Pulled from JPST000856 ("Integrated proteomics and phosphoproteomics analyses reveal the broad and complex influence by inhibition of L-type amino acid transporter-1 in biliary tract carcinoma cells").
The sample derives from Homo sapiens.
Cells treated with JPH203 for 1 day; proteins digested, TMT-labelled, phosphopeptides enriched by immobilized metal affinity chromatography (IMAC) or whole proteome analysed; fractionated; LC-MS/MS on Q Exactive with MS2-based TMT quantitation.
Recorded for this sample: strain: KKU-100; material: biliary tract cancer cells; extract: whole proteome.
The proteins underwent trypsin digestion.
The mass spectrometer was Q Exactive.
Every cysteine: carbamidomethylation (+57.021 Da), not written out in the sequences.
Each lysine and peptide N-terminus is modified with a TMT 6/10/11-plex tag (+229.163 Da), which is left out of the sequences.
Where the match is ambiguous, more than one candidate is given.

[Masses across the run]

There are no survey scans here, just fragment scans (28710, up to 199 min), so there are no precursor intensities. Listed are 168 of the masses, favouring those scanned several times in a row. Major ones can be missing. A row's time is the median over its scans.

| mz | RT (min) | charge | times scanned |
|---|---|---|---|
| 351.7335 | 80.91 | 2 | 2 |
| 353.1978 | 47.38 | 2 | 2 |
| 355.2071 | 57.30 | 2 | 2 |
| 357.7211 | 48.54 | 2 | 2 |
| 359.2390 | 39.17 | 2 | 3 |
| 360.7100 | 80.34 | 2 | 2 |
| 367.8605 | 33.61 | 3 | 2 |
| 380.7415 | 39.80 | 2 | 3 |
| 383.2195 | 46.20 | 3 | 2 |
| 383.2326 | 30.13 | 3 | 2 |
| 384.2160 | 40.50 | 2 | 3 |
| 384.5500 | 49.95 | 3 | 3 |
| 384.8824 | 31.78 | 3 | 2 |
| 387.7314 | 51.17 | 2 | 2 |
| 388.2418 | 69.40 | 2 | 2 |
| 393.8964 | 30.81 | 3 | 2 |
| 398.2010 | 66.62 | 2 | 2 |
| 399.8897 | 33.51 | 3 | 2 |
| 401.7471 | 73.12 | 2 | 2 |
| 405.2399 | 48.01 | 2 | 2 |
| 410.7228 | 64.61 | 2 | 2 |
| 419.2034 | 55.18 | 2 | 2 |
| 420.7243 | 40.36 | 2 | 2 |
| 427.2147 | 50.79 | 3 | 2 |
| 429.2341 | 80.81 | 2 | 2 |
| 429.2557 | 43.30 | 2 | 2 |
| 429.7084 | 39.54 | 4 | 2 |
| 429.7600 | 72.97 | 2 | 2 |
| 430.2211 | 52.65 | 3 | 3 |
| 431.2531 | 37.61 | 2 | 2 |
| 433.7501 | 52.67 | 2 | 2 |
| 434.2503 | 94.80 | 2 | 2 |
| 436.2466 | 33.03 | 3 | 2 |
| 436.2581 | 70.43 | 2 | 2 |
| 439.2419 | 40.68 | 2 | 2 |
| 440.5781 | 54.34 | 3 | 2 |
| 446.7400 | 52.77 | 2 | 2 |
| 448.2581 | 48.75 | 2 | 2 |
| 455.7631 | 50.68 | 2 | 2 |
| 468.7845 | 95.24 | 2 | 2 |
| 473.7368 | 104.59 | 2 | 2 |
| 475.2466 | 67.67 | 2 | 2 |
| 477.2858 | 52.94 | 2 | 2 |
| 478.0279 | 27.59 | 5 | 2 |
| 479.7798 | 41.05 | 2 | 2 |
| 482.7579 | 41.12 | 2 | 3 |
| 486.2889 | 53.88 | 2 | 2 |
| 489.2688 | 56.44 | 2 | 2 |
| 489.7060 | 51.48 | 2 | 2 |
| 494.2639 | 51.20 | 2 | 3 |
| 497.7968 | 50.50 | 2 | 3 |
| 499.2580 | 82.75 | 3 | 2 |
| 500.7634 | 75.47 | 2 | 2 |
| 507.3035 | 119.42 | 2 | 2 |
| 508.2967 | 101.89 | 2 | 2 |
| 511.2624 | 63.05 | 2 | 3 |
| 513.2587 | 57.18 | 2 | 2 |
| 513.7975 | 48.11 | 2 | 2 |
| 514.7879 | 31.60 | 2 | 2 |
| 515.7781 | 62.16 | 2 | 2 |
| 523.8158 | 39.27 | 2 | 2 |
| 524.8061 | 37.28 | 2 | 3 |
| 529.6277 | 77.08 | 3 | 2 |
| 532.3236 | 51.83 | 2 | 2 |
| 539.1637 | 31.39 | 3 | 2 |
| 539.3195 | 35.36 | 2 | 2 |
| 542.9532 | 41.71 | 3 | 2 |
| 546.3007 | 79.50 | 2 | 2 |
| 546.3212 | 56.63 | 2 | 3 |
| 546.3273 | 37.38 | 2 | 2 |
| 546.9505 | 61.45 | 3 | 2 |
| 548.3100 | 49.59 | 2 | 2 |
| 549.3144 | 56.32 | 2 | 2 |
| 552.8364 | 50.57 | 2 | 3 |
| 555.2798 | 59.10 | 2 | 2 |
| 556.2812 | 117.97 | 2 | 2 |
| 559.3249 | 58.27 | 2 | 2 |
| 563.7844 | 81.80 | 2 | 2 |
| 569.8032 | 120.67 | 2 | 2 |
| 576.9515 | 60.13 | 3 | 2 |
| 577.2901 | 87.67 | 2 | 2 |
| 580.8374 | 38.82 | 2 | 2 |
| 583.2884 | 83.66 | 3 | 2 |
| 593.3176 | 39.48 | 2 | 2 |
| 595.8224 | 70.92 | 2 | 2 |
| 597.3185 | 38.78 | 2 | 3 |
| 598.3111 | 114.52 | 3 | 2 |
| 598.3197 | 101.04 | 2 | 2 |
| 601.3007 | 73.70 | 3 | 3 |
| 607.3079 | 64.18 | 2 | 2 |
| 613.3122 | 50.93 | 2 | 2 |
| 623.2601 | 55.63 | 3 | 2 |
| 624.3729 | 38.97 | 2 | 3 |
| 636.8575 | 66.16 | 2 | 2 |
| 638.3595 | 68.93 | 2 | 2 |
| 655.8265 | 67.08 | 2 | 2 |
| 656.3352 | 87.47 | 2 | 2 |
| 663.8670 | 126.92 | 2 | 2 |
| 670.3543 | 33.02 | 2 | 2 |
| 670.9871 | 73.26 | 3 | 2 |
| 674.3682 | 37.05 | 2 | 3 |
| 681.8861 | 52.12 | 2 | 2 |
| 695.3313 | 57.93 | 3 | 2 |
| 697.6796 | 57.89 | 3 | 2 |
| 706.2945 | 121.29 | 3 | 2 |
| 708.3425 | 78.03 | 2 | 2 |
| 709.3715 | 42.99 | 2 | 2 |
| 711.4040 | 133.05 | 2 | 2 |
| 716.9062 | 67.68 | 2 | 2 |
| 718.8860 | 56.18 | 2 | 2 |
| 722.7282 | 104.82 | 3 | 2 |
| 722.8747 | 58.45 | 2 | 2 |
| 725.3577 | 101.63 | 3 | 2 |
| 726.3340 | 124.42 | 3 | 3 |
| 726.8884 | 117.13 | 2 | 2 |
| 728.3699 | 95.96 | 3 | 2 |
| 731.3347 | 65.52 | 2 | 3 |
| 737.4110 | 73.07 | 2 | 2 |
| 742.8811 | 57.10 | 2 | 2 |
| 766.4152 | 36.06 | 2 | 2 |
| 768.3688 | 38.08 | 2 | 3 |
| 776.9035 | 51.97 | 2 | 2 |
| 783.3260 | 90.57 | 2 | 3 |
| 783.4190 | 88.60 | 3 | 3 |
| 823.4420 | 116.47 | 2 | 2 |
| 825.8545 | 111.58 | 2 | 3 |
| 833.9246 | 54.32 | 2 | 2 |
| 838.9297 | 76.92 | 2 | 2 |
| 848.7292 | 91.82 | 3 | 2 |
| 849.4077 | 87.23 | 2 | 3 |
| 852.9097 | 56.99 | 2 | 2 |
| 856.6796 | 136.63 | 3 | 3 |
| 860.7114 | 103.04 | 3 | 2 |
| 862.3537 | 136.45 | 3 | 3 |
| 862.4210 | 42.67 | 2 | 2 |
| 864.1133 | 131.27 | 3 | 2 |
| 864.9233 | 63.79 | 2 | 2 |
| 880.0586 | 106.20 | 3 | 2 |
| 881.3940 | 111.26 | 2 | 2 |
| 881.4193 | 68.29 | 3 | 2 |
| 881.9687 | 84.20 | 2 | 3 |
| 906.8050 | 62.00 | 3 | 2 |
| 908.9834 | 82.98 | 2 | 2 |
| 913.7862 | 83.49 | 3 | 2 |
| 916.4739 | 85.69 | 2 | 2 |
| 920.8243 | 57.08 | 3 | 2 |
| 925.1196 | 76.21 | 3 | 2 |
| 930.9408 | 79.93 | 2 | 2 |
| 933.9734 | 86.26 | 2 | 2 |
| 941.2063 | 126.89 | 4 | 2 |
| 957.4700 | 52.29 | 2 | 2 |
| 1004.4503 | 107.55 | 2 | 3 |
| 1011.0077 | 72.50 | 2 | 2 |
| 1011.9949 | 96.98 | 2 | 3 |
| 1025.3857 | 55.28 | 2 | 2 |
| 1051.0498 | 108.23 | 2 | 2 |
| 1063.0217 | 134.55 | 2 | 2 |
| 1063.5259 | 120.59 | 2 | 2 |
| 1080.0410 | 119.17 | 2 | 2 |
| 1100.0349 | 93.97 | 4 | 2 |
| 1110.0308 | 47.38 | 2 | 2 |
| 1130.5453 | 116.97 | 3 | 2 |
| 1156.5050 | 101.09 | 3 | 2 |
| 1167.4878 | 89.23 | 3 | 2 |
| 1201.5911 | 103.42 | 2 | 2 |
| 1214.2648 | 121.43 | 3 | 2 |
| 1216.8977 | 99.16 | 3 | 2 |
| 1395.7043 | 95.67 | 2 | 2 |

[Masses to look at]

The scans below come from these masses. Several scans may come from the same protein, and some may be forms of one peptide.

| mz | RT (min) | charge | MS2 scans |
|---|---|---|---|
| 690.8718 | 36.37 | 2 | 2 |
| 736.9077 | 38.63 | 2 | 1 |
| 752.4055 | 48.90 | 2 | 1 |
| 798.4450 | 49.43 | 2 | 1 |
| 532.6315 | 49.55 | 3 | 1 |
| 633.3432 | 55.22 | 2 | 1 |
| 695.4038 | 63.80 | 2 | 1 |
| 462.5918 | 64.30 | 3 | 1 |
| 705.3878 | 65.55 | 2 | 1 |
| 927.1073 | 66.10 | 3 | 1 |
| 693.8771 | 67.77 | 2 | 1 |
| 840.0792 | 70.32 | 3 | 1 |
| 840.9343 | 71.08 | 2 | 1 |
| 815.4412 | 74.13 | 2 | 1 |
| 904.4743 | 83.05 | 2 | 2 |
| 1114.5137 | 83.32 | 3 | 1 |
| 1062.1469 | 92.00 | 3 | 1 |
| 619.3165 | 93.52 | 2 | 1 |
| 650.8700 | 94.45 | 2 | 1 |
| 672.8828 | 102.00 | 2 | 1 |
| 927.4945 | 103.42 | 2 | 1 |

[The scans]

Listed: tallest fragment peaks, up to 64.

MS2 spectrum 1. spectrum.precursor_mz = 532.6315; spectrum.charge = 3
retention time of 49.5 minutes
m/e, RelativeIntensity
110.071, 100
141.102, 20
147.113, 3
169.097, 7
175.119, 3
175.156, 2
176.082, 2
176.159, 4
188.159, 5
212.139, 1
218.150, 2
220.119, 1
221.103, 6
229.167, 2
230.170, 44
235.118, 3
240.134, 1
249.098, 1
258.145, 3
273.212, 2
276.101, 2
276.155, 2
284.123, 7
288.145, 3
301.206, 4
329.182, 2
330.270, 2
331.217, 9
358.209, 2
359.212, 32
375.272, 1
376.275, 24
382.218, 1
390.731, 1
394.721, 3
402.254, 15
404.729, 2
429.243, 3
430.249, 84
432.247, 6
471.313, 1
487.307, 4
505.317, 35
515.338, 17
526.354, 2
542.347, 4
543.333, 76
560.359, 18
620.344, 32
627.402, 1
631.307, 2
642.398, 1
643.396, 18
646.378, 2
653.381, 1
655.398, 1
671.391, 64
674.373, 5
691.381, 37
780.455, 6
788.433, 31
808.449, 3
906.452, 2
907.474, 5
Potential peptides:
1. EAIQHPADEK: near certain
Identified fragments:
mz,ion
110.07,imm(H)
141.10,PA-CO internal
169.10,PA internal
230.17,intact tag
235.12,HP internal
284.12,PAD internal
331.22,a1
359.21,b1
376.28,y1
394.72,y5^2
402.25,a2
404.73,b5^2
430.25,b2
487.31,y2-H2O
505.32,y2
515.34,a3
543.33,b3
620.34,y3
643.40,a4
653.38,b4-H2O
671.39,b4
691.38,y4
780.46,a5
788.43,y5
808.45,b5
907.47,y6-H2O

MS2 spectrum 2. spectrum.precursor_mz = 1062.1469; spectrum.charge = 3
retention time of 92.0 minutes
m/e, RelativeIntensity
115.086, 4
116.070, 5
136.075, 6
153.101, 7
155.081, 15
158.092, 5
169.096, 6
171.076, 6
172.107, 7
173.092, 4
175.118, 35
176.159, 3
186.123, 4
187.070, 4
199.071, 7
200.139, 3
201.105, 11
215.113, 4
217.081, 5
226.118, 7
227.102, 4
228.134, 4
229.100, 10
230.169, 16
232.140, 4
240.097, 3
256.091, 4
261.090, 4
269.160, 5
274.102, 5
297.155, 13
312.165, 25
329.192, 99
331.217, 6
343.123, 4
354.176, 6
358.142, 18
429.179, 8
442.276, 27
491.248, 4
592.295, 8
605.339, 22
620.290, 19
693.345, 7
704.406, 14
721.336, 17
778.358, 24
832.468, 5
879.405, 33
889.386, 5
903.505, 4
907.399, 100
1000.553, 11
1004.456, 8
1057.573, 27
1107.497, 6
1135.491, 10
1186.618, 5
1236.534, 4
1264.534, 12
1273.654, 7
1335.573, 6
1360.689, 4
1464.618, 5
Potential peptides:
1. TCETGEPMEAESGDTSSEGPAQVYLPGR: near certain
Identified fragments:
mz,ion
136.08,imm(Y)
155.08,GP internal
158.09,y1-NH3
169.10,PA internal
175.12,y1
187.07,GE internal
199.07,ES-H2O internal
200.14,QV-CO internal
201.11,PM-CO internal
215.11,y2-NH3
217.08,ES internal
226.12,GPA internal
227.10,EP internal
228.13,QV internal
229.10,PM internal
230.17,intact tag
232.14,y2
256.09,ESG-H2O internal
261.09,ME internal
274.10,ESG internal
297.16,PAQ internal
312.17,y3-NH3
329.19,y3
331.22,b1
354.18,GPAQ internal
358.14,EPM internal
429.18,PMEA internal
442.28,y4
491.25,b2
592.30,a3
605.34,y5
620.29,b3
693.35,a4
704.41,y6
721.34,b4
778.36,b5
832.47,y7
879.41,a6
889.39,b6-H2O
903.51,y8
907.40,b6
1000.55,y9
1004.46,b7
1057.57,y10
1107.50,a8
1135.49,b8
1186.62,y11
1236.53,a9
1264.53,b9
1273.65,y12
1335.57,b10
1360.69,y13
1464.62,b11

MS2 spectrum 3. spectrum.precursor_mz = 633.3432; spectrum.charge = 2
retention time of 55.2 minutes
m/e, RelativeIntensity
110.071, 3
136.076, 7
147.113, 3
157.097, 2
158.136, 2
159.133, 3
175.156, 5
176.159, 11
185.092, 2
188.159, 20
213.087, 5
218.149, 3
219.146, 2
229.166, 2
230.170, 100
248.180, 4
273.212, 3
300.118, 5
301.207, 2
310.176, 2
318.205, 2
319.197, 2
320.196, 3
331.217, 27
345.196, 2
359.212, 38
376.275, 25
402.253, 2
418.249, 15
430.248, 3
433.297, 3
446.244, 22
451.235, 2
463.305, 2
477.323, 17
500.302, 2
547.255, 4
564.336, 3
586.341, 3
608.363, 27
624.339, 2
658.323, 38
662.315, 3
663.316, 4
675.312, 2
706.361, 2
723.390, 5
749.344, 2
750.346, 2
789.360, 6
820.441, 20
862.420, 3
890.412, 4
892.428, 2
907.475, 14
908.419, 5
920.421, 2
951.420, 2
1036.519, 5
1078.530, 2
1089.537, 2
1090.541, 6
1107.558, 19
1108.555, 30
Potential peptides:
1. ESPDMTK: near certain
Identified fragments:
mz,ion
157.10,SP-CO internal
185.09,SP internal
213.09,PD internal
230.17,intact tag
300.12,SPD internal
331.22,a1
359.21,b1
376.28,y1
418.25,a2
446.24,b2
477.32,y2
608.36,y3
624.34,p-H2O^2
658.32,b4
706.36,y4-NH3
723.39,y4
789.36,b5
820.44,y5
862.42,a6
890.41,b6
907.48,y6

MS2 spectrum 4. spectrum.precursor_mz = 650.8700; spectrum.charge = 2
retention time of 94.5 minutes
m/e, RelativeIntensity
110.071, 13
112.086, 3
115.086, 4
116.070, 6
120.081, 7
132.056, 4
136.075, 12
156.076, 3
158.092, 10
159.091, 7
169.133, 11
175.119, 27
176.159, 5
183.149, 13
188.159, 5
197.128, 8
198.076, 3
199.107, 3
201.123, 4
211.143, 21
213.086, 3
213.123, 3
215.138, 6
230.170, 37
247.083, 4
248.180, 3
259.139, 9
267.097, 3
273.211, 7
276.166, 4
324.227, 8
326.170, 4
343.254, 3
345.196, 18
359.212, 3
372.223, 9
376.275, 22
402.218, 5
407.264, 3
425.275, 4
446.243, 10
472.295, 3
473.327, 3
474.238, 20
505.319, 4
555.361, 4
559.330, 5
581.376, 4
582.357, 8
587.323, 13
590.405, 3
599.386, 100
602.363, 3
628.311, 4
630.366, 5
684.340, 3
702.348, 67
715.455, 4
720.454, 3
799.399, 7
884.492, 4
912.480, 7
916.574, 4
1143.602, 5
Potential peptides:
1. DELDPLLTR: near certain
Identified fragments:
mz,ion
112.09,imm(R-NH3)
158.09,y1-NH3
175.12,y1
183.15,PL-CO internal
197.13,LT-H2O internal
211.14,PL internal
213.09,DP internal
215.14,LT internal
230.17,intact tag
259.14,y2-NH3
276.17,y2
324.23,PLL internal
326.17,LDP internal
345.20,b1
372.22,y3-NH3
425.28,PLLT internal
446.24,a2
474.24,b2
559.33,a3
581.38,y5-H2O
582.36,y5-NH3
587.32,b3
599.39,y5
684.34,b4-H2O
702.35,b4
799.40,b5
884.49,a6
912.48,b6

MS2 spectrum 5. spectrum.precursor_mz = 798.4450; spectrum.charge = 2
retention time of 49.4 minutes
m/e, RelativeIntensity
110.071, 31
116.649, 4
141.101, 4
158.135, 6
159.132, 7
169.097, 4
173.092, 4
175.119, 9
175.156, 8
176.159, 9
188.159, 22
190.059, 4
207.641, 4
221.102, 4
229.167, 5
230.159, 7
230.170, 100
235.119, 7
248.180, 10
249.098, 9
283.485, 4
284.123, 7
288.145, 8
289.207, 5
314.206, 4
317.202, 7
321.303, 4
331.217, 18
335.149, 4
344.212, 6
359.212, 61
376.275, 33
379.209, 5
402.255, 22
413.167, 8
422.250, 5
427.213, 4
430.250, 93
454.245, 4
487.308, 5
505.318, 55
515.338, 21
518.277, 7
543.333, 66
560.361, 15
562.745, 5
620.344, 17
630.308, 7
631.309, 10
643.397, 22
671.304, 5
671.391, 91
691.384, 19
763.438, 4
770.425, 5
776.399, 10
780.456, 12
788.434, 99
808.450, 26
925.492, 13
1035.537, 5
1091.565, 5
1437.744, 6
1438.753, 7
The same neutral mass as scan 1, in a different charge state and at about the same time. Recurring here: scan 1's b3, b4, b5, y1, y2, y3, y4 and y5.
Potential peptides:
1. EAIQHPADEK: near certain
Identified fragments:
mz,ion
110.07,imm(H)
141.10,PA-CO internal
169.10,PA internal
230.17,intact tag
235.12,HP internal
284.12,PAD internal
331.22,a1
359.21,b1
376.28,y1
379.21,IQH internal
402.26,a2
413.17,PADE internal
430.25,b2
454.25,y6-H2O^2
487.31,y2-H2O
505.32,y2
515.34,a3
518.28,y7-H2O^2
543.33,b3
620.34,y3
643.40,a4
671.39,b4
691.38,y4
770.43,y5-H2O
780.46,a5
788.43,y5
808.45,b5
925.49,y6
1035.54,y7-H2O
1091.57,b8

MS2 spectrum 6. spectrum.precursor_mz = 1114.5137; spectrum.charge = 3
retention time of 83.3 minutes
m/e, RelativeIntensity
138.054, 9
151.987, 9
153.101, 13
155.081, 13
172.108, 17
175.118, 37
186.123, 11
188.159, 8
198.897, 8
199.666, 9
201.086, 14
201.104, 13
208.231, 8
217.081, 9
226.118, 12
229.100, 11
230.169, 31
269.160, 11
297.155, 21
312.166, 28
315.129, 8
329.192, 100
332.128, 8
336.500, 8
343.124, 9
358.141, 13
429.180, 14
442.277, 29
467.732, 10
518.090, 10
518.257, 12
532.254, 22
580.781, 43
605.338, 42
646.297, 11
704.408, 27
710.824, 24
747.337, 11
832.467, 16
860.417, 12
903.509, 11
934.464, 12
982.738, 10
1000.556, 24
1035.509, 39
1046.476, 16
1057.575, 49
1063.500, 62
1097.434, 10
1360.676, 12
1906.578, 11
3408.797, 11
Potential peptides:
1. RTCETGEPMEAESGDTSSEGPAQVYLPGR via the M+1 peak: near certain
Identified fragments:
mz,ion
155.08,GP internal
175.12,y1
201.09,EA internal
201.10,PM-CO internal
217.08,ES internal
226.12,GPA internal
229.10,PM internal
230.17,intact tag
297.16,PAQ internal
312.17,y3-NH3
329.19,y3
332.13,MEA internal
358.14,EPM internal
429.18,PMEA internal
442.28,y4
467.73,b6^2
532.25,b7^2
580.78,b8^2
605.34,y5
646.30,b9^2
704.41,y6
710.82,b10^2
832.47,y7
860.42,b5-NH3
903.51,y8
934.46,b6
1000.56,y9
1035.51,a7
1046.48,b7-NH3
1057.58,y10
1063.50,b7
1360.68,y13

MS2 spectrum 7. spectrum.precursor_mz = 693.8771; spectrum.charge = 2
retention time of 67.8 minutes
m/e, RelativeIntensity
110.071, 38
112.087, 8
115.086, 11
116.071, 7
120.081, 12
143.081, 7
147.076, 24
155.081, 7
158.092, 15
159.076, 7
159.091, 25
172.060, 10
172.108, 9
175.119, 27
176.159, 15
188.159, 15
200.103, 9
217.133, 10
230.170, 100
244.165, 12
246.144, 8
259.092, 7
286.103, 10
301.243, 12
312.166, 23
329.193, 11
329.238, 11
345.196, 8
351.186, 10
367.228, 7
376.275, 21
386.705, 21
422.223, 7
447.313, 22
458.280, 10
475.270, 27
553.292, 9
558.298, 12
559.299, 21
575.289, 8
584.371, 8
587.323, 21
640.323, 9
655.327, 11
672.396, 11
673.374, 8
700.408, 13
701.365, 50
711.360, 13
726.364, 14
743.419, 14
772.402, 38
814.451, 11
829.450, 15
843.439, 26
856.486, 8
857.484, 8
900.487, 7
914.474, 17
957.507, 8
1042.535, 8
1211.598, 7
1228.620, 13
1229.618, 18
Potential peptides:
1. VEQ(deam)IEAGTPGR: near certain
Identified fragments:
mz,ion
112.09,imm(R-NH3)
158.09,y1-NH3
175.12,y1
230.17,intact tag
301.24,a1
312.17,y3-NH3
329.19,y3
329.24,b1
458.28,b2
558.30,y6
587.32,b3
700.41,b4
829.45,b5
900.49,b6
957.51,b7

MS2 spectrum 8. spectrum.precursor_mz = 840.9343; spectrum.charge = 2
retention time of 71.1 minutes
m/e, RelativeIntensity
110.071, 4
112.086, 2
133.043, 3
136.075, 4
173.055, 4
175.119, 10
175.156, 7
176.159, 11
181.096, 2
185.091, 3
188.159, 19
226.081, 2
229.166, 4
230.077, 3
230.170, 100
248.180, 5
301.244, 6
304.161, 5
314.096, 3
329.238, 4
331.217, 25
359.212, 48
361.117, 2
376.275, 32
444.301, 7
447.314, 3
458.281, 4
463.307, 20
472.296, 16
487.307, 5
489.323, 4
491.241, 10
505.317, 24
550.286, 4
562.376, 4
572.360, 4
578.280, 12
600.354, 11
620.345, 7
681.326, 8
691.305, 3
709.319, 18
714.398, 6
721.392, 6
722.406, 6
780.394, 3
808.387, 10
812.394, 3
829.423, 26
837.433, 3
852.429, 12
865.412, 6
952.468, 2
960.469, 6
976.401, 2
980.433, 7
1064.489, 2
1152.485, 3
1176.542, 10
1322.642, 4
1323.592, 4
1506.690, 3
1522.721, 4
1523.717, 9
Potential peptides:
1. ELQNDMTDEK: very likely
Identified fragments:
mz,ion
230.08,ND internal
230.17,intact tag
331.22,a1
359.21,b1
361.12,NDM internal
376.28,y1
444.30,a2
472.30,b2
487.31,y2-H2O
505.32,y2
572.36,a3
600.35,b3
620.35,y3
714.40,b4
721.39,y4
812.39,b5-NH3
829.42,b5
852.43,y5
960.47,b6
1176.54,b8
1322.64,y9

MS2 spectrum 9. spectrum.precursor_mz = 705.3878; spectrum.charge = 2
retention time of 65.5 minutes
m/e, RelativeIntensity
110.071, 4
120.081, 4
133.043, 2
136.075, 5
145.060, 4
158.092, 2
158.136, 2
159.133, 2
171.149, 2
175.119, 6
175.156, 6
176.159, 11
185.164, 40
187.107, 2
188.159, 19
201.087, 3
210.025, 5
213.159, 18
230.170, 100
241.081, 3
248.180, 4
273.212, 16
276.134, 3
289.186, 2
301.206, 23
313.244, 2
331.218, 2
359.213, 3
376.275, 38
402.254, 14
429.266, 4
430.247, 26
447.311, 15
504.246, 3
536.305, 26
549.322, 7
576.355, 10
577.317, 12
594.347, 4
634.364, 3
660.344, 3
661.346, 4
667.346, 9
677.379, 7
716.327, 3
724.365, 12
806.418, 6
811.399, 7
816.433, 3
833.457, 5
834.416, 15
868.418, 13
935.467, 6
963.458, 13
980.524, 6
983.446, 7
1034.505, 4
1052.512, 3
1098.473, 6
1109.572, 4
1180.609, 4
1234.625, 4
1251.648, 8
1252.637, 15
Potential peptides:
1. AEFQEEAK: very likely
Identified fragments:
mz,ion
120.08,imm(F)
230.17,intact tag
273.21,a1
301.21,b1
376.28,y1
402.25,a2
430.25,b2
447.31,y2
549.32,a3
576.36,y3
577.32,b3
806.42,a5
816.43,y5-NH3
833.46,y5
834.42,b5
935.47,a6
963.46,b6
980.52,y6
1034.51,b7
1109.57,y7

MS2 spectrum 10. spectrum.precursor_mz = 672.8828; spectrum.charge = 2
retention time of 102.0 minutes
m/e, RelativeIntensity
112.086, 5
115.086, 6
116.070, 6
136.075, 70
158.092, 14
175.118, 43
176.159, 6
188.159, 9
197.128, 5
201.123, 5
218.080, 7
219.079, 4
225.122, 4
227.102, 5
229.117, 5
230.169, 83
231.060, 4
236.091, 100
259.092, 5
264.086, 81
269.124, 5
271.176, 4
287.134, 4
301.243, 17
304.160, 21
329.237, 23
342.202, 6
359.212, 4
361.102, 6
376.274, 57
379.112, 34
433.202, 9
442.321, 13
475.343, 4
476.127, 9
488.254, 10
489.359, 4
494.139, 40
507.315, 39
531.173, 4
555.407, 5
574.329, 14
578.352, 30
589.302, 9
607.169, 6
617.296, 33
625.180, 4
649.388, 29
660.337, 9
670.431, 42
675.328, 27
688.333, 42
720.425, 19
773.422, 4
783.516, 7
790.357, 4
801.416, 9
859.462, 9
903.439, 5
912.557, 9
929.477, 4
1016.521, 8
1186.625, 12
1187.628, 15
Potential peptides:
1. VILDLEEER: near certain
Identified fragments:
mz,ion
112.09,imm(R-NH3)
158.09,y1-NH3
175.12,y1
230.17,intact tag
287.13,y2-NH3
301.24,a1
304.16,y2
329.24,b1
342.20,ILD internal
433.20,y3
442.32,b2
555.41,b3
670.43,b4
675.33,y5
783.52,b5
790.36,y6
903.44,y7
912.56,b6
1016.52,y8

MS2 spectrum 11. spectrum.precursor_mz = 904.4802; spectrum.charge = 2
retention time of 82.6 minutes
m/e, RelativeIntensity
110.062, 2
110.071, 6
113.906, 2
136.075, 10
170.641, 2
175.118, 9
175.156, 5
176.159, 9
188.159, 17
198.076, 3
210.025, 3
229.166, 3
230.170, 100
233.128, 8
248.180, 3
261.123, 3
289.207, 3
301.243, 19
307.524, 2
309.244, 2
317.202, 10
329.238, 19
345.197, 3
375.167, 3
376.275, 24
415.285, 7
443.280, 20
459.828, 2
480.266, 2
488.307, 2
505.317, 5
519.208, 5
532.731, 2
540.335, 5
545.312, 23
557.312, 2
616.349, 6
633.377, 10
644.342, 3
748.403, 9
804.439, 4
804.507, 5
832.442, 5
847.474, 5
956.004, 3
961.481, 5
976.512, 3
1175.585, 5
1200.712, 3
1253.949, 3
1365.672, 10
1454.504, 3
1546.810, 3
Potential peptides:
1. VNPYEEVDQEK: near certain
Identified fragments:
mz,ion
136.08,imm(Y)
230.17,intact tag
301.24,a1
329.24,b1
375.17,NPY internal
376.28,y1
415.29,a2
443.28,b2
505.32,y2
519.21,PYEE internal
540.34,b3
616.35,y3-NH3
633.38,y3
748.40,y4
804.44,a5
832.44,b5
847.47,y5
961.48,b6
976.51,y6
1175.59,b8
1365.67,y9

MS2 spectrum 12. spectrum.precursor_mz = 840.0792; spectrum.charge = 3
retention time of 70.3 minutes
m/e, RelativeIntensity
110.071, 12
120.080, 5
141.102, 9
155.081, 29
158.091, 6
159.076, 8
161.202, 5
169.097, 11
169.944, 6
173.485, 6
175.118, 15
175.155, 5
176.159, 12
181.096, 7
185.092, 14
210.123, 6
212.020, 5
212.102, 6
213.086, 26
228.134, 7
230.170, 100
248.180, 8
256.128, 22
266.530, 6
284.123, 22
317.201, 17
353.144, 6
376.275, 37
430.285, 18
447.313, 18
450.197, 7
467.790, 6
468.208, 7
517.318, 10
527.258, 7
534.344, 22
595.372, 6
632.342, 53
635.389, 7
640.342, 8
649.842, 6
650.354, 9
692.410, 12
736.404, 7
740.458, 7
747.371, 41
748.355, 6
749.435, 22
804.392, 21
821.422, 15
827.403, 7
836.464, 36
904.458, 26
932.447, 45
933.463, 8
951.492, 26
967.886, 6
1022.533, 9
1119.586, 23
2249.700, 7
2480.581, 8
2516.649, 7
Potential peptides:
1. SLSDN(deam)GQPGTPDPADSGGTSAK: near certain
Identified fragments:
mz,ion
141.10,PA-CO internal
155.08,PG internal
159.08,GT internal
169.10,PA internal
185.09,PD-CO internal
213.09,PD internal
230.17,intact tag
256.13,PGT internal
284.12,DPA internal
317.20,b1
376.28,y1
430.29,b2
447.31,y2
468.21,PGTPD internal
517.32,b3
534.34,y3
632.34,b4
635.39,y4
692.41,y5
747.37,b5
749.44,y6
804.39,b6
836.46,y7
904.46,a7
932.45,b7
951.49,y8
1022.53,y9
1119.59,y10

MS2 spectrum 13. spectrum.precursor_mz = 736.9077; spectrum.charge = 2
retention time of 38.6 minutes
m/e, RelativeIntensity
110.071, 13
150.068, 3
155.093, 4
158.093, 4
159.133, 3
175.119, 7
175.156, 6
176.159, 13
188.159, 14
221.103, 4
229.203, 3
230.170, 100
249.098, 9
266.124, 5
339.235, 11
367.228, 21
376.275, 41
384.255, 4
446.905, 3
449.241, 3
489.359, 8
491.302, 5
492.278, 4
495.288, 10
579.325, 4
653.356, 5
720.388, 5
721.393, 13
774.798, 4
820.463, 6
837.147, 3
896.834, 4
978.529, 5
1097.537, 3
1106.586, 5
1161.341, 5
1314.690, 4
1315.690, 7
Potential peptides:
1. HQGTVTEDK: near certain
Identified fragments:
mz,ion
110.07,imm(H)
230.17,intact tag
339.24,a1
367.23,b1
376.28,y1
491.30,y2
495.29,b2
653.36,b4
721.39,y4
820.46,y5
978.53,y7
1097.54,b8
1106.59,y8

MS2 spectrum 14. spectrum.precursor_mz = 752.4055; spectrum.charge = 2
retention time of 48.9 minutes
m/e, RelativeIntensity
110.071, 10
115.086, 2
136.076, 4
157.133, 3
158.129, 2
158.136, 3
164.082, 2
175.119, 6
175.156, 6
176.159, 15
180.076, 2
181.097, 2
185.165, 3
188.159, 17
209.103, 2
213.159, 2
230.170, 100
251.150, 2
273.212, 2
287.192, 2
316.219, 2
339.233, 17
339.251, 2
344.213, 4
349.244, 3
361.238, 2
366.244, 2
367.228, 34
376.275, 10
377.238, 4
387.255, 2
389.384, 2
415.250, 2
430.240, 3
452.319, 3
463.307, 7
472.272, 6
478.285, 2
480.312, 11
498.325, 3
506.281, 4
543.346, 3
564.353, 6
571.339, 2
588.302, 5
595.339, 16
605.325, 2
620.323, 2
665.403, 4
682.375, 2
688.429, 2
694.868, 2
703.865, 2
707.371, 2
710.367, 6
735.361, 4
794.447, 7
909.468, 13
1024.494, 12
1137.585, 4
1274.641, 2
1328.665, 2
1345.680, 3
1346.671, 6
Potential peptides:
1. HLN(deam)DETTSK: near certain
Identified fragments:
mz,ion
110.07,imm(H)
230.17,intact tag
339.23,a1
367.23,b1
376.28,y1
452.32,a2
463.31,y2
480.31,b2
564.35,y3
595.34,b3
665.40,y4
682.38,a4
710.37,b4
794.45,y5
909.47,y6
1024.49,y7
1137.59,y8

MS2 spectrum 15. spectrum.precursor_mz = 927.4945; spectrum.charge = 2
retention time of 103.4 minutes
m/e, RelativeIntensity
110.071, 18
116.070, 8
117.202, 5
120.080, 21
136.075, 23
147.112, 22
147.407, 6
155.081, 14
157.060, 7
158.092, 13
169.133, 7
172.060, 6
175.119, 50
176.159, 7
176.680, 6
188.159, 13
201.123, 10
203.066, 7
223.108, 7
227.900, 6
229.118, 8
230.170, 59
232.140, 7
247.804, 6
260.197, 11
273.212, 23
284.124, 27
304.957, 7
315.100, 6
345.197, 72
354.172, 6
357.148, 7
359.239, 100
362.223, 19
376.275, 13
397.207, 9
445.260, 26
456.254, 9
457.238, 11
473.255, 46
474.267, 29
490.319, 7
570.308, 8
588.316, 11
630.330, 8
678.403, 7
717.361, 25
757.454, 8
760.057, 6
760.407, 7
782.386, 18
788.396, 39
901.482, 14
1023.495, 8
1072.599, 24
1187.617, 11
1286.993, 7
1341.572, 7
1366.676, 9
Potential peptides:
1. DQPPN(deam)SVEGLLN(deam)ALR: near certain
Identified fragments:
mz,ion
158.09,y1-NH3
175.12,y1
201.12,VE-CO internal
203.07,N(deam)S internal
229.12,VE internal
230.17,intact tag
345.20,b1
359.24,y3
445.26,a2
456.25,y4-H2O
457.24,y4-NH3
473.26,b2
474.27,y4
570.31,b3
757.45,y7
782.39,b5
1072.60,y10
1187.62,y11

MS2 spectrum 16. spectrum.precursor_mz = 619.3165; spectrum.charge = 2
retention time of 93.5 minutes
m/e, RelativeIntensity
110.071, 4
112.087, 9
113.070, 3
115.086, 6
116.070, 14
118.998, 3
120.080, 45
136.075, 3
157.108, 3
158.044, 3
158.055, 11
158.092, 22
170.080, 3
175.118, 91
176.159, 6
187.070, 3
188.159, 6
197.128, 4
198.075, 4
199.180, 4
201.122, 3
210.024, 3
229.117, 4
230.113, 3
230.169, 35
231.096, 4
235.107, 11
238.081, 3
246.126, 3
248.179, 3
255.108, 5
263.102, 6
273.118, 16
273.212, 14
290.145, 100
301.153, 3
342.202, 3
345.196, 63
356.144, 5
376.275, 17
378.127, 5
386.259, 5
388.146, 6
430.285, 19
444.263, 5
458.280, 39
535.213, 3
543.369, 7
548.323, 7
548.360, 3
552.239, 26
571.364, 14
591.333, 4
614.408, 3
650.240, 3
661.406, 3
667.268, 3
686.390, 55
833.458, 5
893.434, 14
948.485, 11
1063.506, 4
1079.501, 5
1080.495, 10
Potential peptides:
1. DLIDFDDR: near certain
Identified fragments:
mz,ion
112.09,imm(R-NH3)
120.08,imm(F)
157.11,y1-H2O
158.09,y1-NH3
175.12,y1
201.12,ID-CO internal
229.12,ID internal
230.17,intact tag
235.11,DF-CO internal
263.10,DF internal
273.12,y2-NH3
290.15,y2
342.20,LID internal
345.20,b1
378.13,DFD internal
388.15,y3-NH3
430.29,a2
458.28,b2
535.21,y4-NH3
543.37,a3
552.24,y4
571.36,b3
650.24,y5-NH3
667.27,y5
686.39,b4
833.46,b5
893.43,y7
948.49,b6
1063.51,b7

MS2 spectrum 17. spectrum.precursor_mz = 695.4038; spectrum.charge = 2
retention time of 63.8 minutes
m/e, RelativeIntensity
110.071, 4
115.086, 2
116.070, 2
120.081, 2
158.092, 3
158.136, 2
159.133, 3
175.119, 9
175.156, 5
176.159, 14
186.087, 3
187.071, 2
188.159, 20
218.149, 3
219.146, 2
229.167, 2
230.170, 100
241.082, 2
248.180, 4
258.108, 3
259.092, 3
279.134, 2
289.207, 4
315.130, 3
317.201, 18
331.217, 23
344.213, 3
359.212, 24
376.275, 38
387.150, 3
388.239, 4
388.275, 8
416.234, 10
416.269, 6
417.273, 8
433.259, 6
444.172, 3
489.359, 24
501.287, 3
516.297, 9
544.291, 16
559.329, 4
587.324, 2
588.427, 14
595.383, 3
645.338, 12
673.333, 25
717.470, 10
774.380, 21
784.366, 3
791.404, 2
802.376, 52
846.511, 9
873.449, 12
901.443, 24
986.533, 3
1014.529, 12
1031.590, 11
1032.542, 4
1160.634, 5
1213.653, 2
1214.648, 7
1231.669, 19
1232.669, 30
Potential peptides:
1. EGQEEVLK: near certain
Identified fragments:
mz,ion
158.09,GQ-CO internal
186.09,GQ internal
230.17,intact tag
241.08,EE-H2O internal
258.11,QE internal
259.09,EE internal
315.13,GQE internal
331.22,a1
359.21,b1
376.28,y1
387.15,QEE internal
388.24,a2
416.23,b2
444.17,GQEE internal
489.36,y2
516.30,y7^2
544.29,b3
588.43,y3
645.34,a4
673.33,b4
717.47,y4
774.38,a5
784.37,b5-H2O
802.38,b5
846.51,y5
873.45,a6
901.44,b6
986.53,a7
1014.53,b7
1031.59,y7

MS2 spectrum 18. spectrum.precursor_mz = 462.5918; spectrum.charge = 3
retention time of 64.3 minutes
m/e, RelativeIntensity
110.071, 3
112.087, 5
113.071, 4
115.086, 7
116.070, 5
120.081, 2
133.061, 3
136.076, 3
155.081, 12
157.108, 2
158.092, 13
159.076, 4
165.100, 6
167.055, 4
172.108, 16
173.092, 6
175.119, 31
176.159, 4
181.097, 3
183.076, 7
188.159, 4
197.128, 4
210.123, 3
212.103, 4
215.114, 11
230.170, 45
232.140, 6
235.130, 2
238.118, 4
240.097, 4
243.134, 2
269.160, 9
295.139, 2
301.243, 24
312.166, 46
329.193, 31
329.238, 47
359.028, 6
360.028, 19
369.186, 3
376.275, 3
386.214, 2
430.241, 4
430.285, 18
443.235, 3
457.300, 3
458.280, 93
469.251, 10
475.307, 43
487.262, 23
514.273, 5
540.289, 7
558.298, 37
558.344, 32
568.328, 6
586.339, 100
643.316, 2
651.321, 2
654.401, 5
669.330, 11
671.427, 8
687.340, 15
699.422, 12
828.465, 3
Compared with scan 7, this peptide measures about 0.99 Da lighter. Shared peaks include scan 7's b1, b2, y1, y3 and y6. Shifted by that mass: that scan's b3 to 586.34, b4 to 699.42, b5 to 828.47.
Potential peptides:
1. VEQIEAGTPGR: near certain
Identified fragments:
mz,ion
112.09,imm(R-NH3)
155.08,PG internal
157.11,y1-H2O
158.09,y1-NH3
159.08,GT internal
165.10,y3^2
175.12,y1
215.11,y2-NH3
230.17,intact tag
232.14,y2
235.13,y5-H2O^2
243.13,IE internal
301.24,a1
312.17,y3-NH3
329.19,y3
329.24,b1
430.24,y4
430.29,a2
458.28,b2
469.25,y5-H2O
487.26,y5
540.29,y6-H2O
558.30,y6
558.34,a3
568.33,b3-H2O
586.34,b3
669.33,y7-H2O
671.43,a4
687.34,y7
699.42,b4
828.47,b5

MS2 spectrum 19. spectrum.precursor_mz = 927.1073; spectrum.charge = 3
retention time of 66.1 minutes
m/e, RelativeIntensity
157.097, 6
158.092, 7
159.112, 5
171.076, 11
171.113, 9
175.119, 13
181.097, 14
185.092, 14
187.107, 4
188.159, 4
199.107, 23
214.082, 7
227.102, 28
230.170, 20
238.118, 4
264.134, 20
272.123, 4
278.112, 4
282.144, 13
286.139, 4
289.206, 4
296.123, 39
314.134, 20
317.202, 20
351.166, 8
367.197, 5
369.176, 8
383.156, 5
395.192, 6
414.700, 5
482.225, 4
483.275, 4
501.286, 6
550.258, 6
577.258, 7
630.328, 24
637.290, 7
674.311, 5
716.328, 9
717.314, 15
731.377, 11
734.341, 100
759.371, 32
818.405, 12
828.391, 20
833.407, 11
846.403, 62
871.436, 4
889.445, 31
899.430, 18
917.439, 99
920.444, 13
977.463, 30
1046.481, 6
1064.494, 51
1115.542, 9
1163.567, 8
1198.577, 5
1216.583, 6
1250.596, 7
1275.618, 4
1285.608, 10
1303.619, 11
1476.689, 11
Potential peptides:
1. SPSEESAPTTSPESVSGSVPSSGSSGR: near certain
Identified fragments:
mz,ion
157.10,PS-CO internal
158.09,y1-NH3
159.11,SV-CO internal
171.11,PT-CO internal
175.12,y1
181.10,PT-H2O internal
185.09,PS internal
187.11,SV internal
199.11,PT internal
227.10,PE internal
230.17,intact tag
272.12,PSS internal
286.14,TSP internal
289.21,a1
296.12,PSE-H2O internal
314.13,PSE internal
317.20,b1
483.28,b3-H2O
501.29,b3
550.26,y6
630.33,b4
637.29,y7
716.33,y8-H2O
717.31,y8-NH3
731.38,a5
734.34,y8
759.37,b5
818.41,a6
828.39,b6-H2O
833.41,y9
846.40,b6
889.45,a7
899.43,b7-H2O
917.44,b7
920.44,y10
977.46,y11
1046.48,y12-H2O
1064.49,y12
1115.54,b9
1163.57,y13
1198.58,b10-H2O
1216.58,b10
1250.60,y14
1275.62,a11
1285.61,b11-H2O
1303.62,b11
1476.69,y16

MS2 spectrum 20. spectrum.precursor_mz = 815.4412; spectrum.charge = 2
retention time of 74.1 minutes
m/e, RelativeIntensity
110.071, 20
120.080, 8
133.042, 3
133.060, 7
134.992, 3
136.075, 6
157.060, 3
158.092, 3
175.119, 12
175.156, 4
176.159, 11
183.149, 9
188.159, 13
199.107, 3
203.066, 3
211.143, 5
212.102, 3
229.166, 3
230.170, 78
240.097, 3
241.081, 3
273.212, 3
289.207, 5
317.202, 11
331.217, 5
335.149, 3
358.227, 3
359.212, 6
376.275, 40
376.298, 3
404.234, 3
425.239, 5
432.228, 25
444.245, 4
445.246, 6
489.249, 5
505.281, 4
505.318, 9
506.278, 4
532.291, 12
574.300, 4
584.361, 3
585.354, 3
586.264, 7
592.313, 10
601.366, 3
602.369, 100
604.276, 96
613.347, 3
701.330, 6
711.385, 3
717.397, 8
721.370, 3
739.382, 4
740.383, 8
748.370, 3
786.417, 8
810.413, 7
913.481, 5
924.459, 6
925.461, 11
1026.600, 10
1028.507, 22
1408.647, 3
Potential peptides:
1. SDGDPIVDPEK: near certain
Identified fragments:
mz,ion
183.15,PI-CO internal
211.14,PI internal
230.17,intact tag
289.21,a1
317.20,b1
376.28,y1
404.23,a2
425.24,DPIV internal
432.23,b2
489.25,b3
505.32,y2
584.36,y3-H2O
586.26,b4-H2O
602.37,y3
604.28,b4
701.33,b5
717.40,y4
913.48,b7
1026.60,y7
1028.51,b8

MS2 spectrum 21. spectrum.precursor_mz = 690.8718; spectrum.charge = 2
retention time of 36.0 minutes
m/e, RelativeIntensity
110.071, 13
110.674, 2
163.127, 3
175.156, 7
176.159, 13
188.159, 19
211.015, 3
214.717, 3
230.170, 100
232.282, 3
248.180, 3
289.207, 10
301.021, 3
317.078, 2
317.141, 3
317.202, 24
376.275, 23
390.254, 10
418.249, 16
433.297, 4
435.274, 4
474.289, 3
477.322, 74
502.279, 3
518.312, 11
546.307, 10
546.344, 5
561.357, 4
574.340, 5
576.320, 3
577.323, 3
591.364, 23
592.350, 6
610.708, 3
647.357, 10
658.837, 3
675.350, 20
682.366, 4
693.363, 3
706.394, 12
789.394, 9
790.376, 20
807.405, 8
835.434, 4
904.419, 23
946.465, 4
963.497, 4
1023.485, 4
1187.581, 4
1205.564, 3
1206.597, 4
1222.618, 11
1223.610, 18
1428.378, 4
Potential peptides:
1. STQENN(deam)TK: likely
2. STQEN(deam)NTK: long shot
The fragments leave the site open.
Identified fragments, assuming the first:
mz,ion
230.17,intact tag
289.21,a1
317.20,b1
376.28,y1
390.25,a2
418.25,b2
477.32,y2
518.31,a3
546.31,b3
574.34,y3-H2O
592.35,y3
647.36,a4
675.35,b4
706.39,y4
789.39,b5
835.43,y5
904.42,b6
946.47,y6-NH3
963.50,y6

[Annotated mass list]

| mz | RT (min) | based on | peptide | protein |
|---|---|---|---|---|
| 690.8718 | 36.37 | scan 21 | STQENN(deam)TK (site uncertain) | TIAL1 (or a close relative) |
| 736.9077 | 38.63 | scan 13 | HQGTVTEDK | SMARCC2 |
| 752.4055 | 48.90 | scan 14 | HLN(deam)DETTSK | CYRIB |
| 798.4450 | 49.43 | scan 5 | EAIQHPADEK | CYRIB |
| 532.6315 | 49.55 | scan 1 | EAIQHPADEK | CYRIB |
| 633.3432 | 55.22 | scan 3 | ESPDMTK | TIAL1 (or a close relative) |
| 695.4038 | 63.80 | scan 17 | EGQEEVLK | SMARCC2 |
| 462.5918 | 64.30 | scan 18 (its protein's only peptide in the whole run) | VEQIEAGTPGR | TXNRD1 (rests on one peptide) |
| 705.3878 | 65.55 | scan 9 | AEFQEEAK | DSP |
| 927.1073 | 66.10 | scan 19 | SPSEESAPTTSPESVSGSVPSSGSSGR | RAD23A |
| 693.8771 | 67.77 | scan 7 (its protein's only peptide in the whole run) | VEQ(deam)IEAGTPGR | TXNRD1 (rests on one peptide) |
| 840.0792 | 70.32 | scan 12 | SLSDN(deam)GQPGTPDPADSGGTSAK | UTP20 |
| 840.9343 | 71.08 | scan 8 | ELQNDMTDEK | UTP20 |
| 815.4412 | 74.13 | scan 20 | SDGDPIVDPEK | SMARCC2 |
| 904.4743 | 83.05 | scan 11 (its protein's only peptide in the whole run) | VNPYEEVDQEK | MGME1 (rests on one peptide) |
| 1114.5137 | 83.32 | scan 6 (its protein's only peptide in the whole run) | RTCETGEPMEAESGDTSSEGPAQVYLPGR via the M+1 peak | GRWD1 (rests on one peptide) |
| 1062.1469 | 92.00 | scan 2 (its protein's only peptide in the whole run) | TCETGEPMEAESGDTSSEGPAQVYLPGR | GRWD1 (rests on one peptide) |
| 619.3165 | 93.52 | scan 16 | DLIDFDDR | DSP |
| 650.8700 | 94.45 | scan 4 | DELDPLLTR | CWC22 |
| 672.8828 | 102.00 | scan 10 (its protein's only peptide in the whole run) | VILDLEEER | CTTNBP2NL (rests on one peptide) |
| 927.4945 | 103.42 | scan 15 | DQPPN(deam)SVEGLLN(deam)ALR | CYRIB |

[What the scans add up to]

- Scans 1, 5, 14 and 15: 3 peptides of CYFIP-related Rac1 interactor B (CYRIB, Q9NUQ9). These scans cover residues 65-74, 290-304 and 309-317 of its 324 residues.
- Scans 2 and 6: 2 peptides of Glutamate-rich WD repeat-containing protein 1 (GRWD1, Q9BQ67). These scans cover residues 9-37 of its 446 residues.
- Scans 3 and 21: 2 peptides of Isoform 2 of Nucleolysin TIAR (TIAL1, Q01085-2). These scans cover residues 199-206 and 294-300 of its 392 residues. Each could also come from a close relative.
- Scans 8 and 12: 2 peptides of Small subunit processome component 20 homolog (UTP20, O75691). These scans cover residues 773-782 and 1732-1753 of its 2785 residues.
- Scans 9 and 16: 2 peptides of Desmoplakin (DSP, P15924). These scans cover residues 1332-1339 and 2076-2083 of its 2871 residues.
- Scans 13, 17 and 20: 3 peptides of SWI/SNF complex subunit SMARCC2 (SMARCC2, Q8TAQ2). These scans cover residues 163-171, 813-823 and 829-836 of its 1214 residues.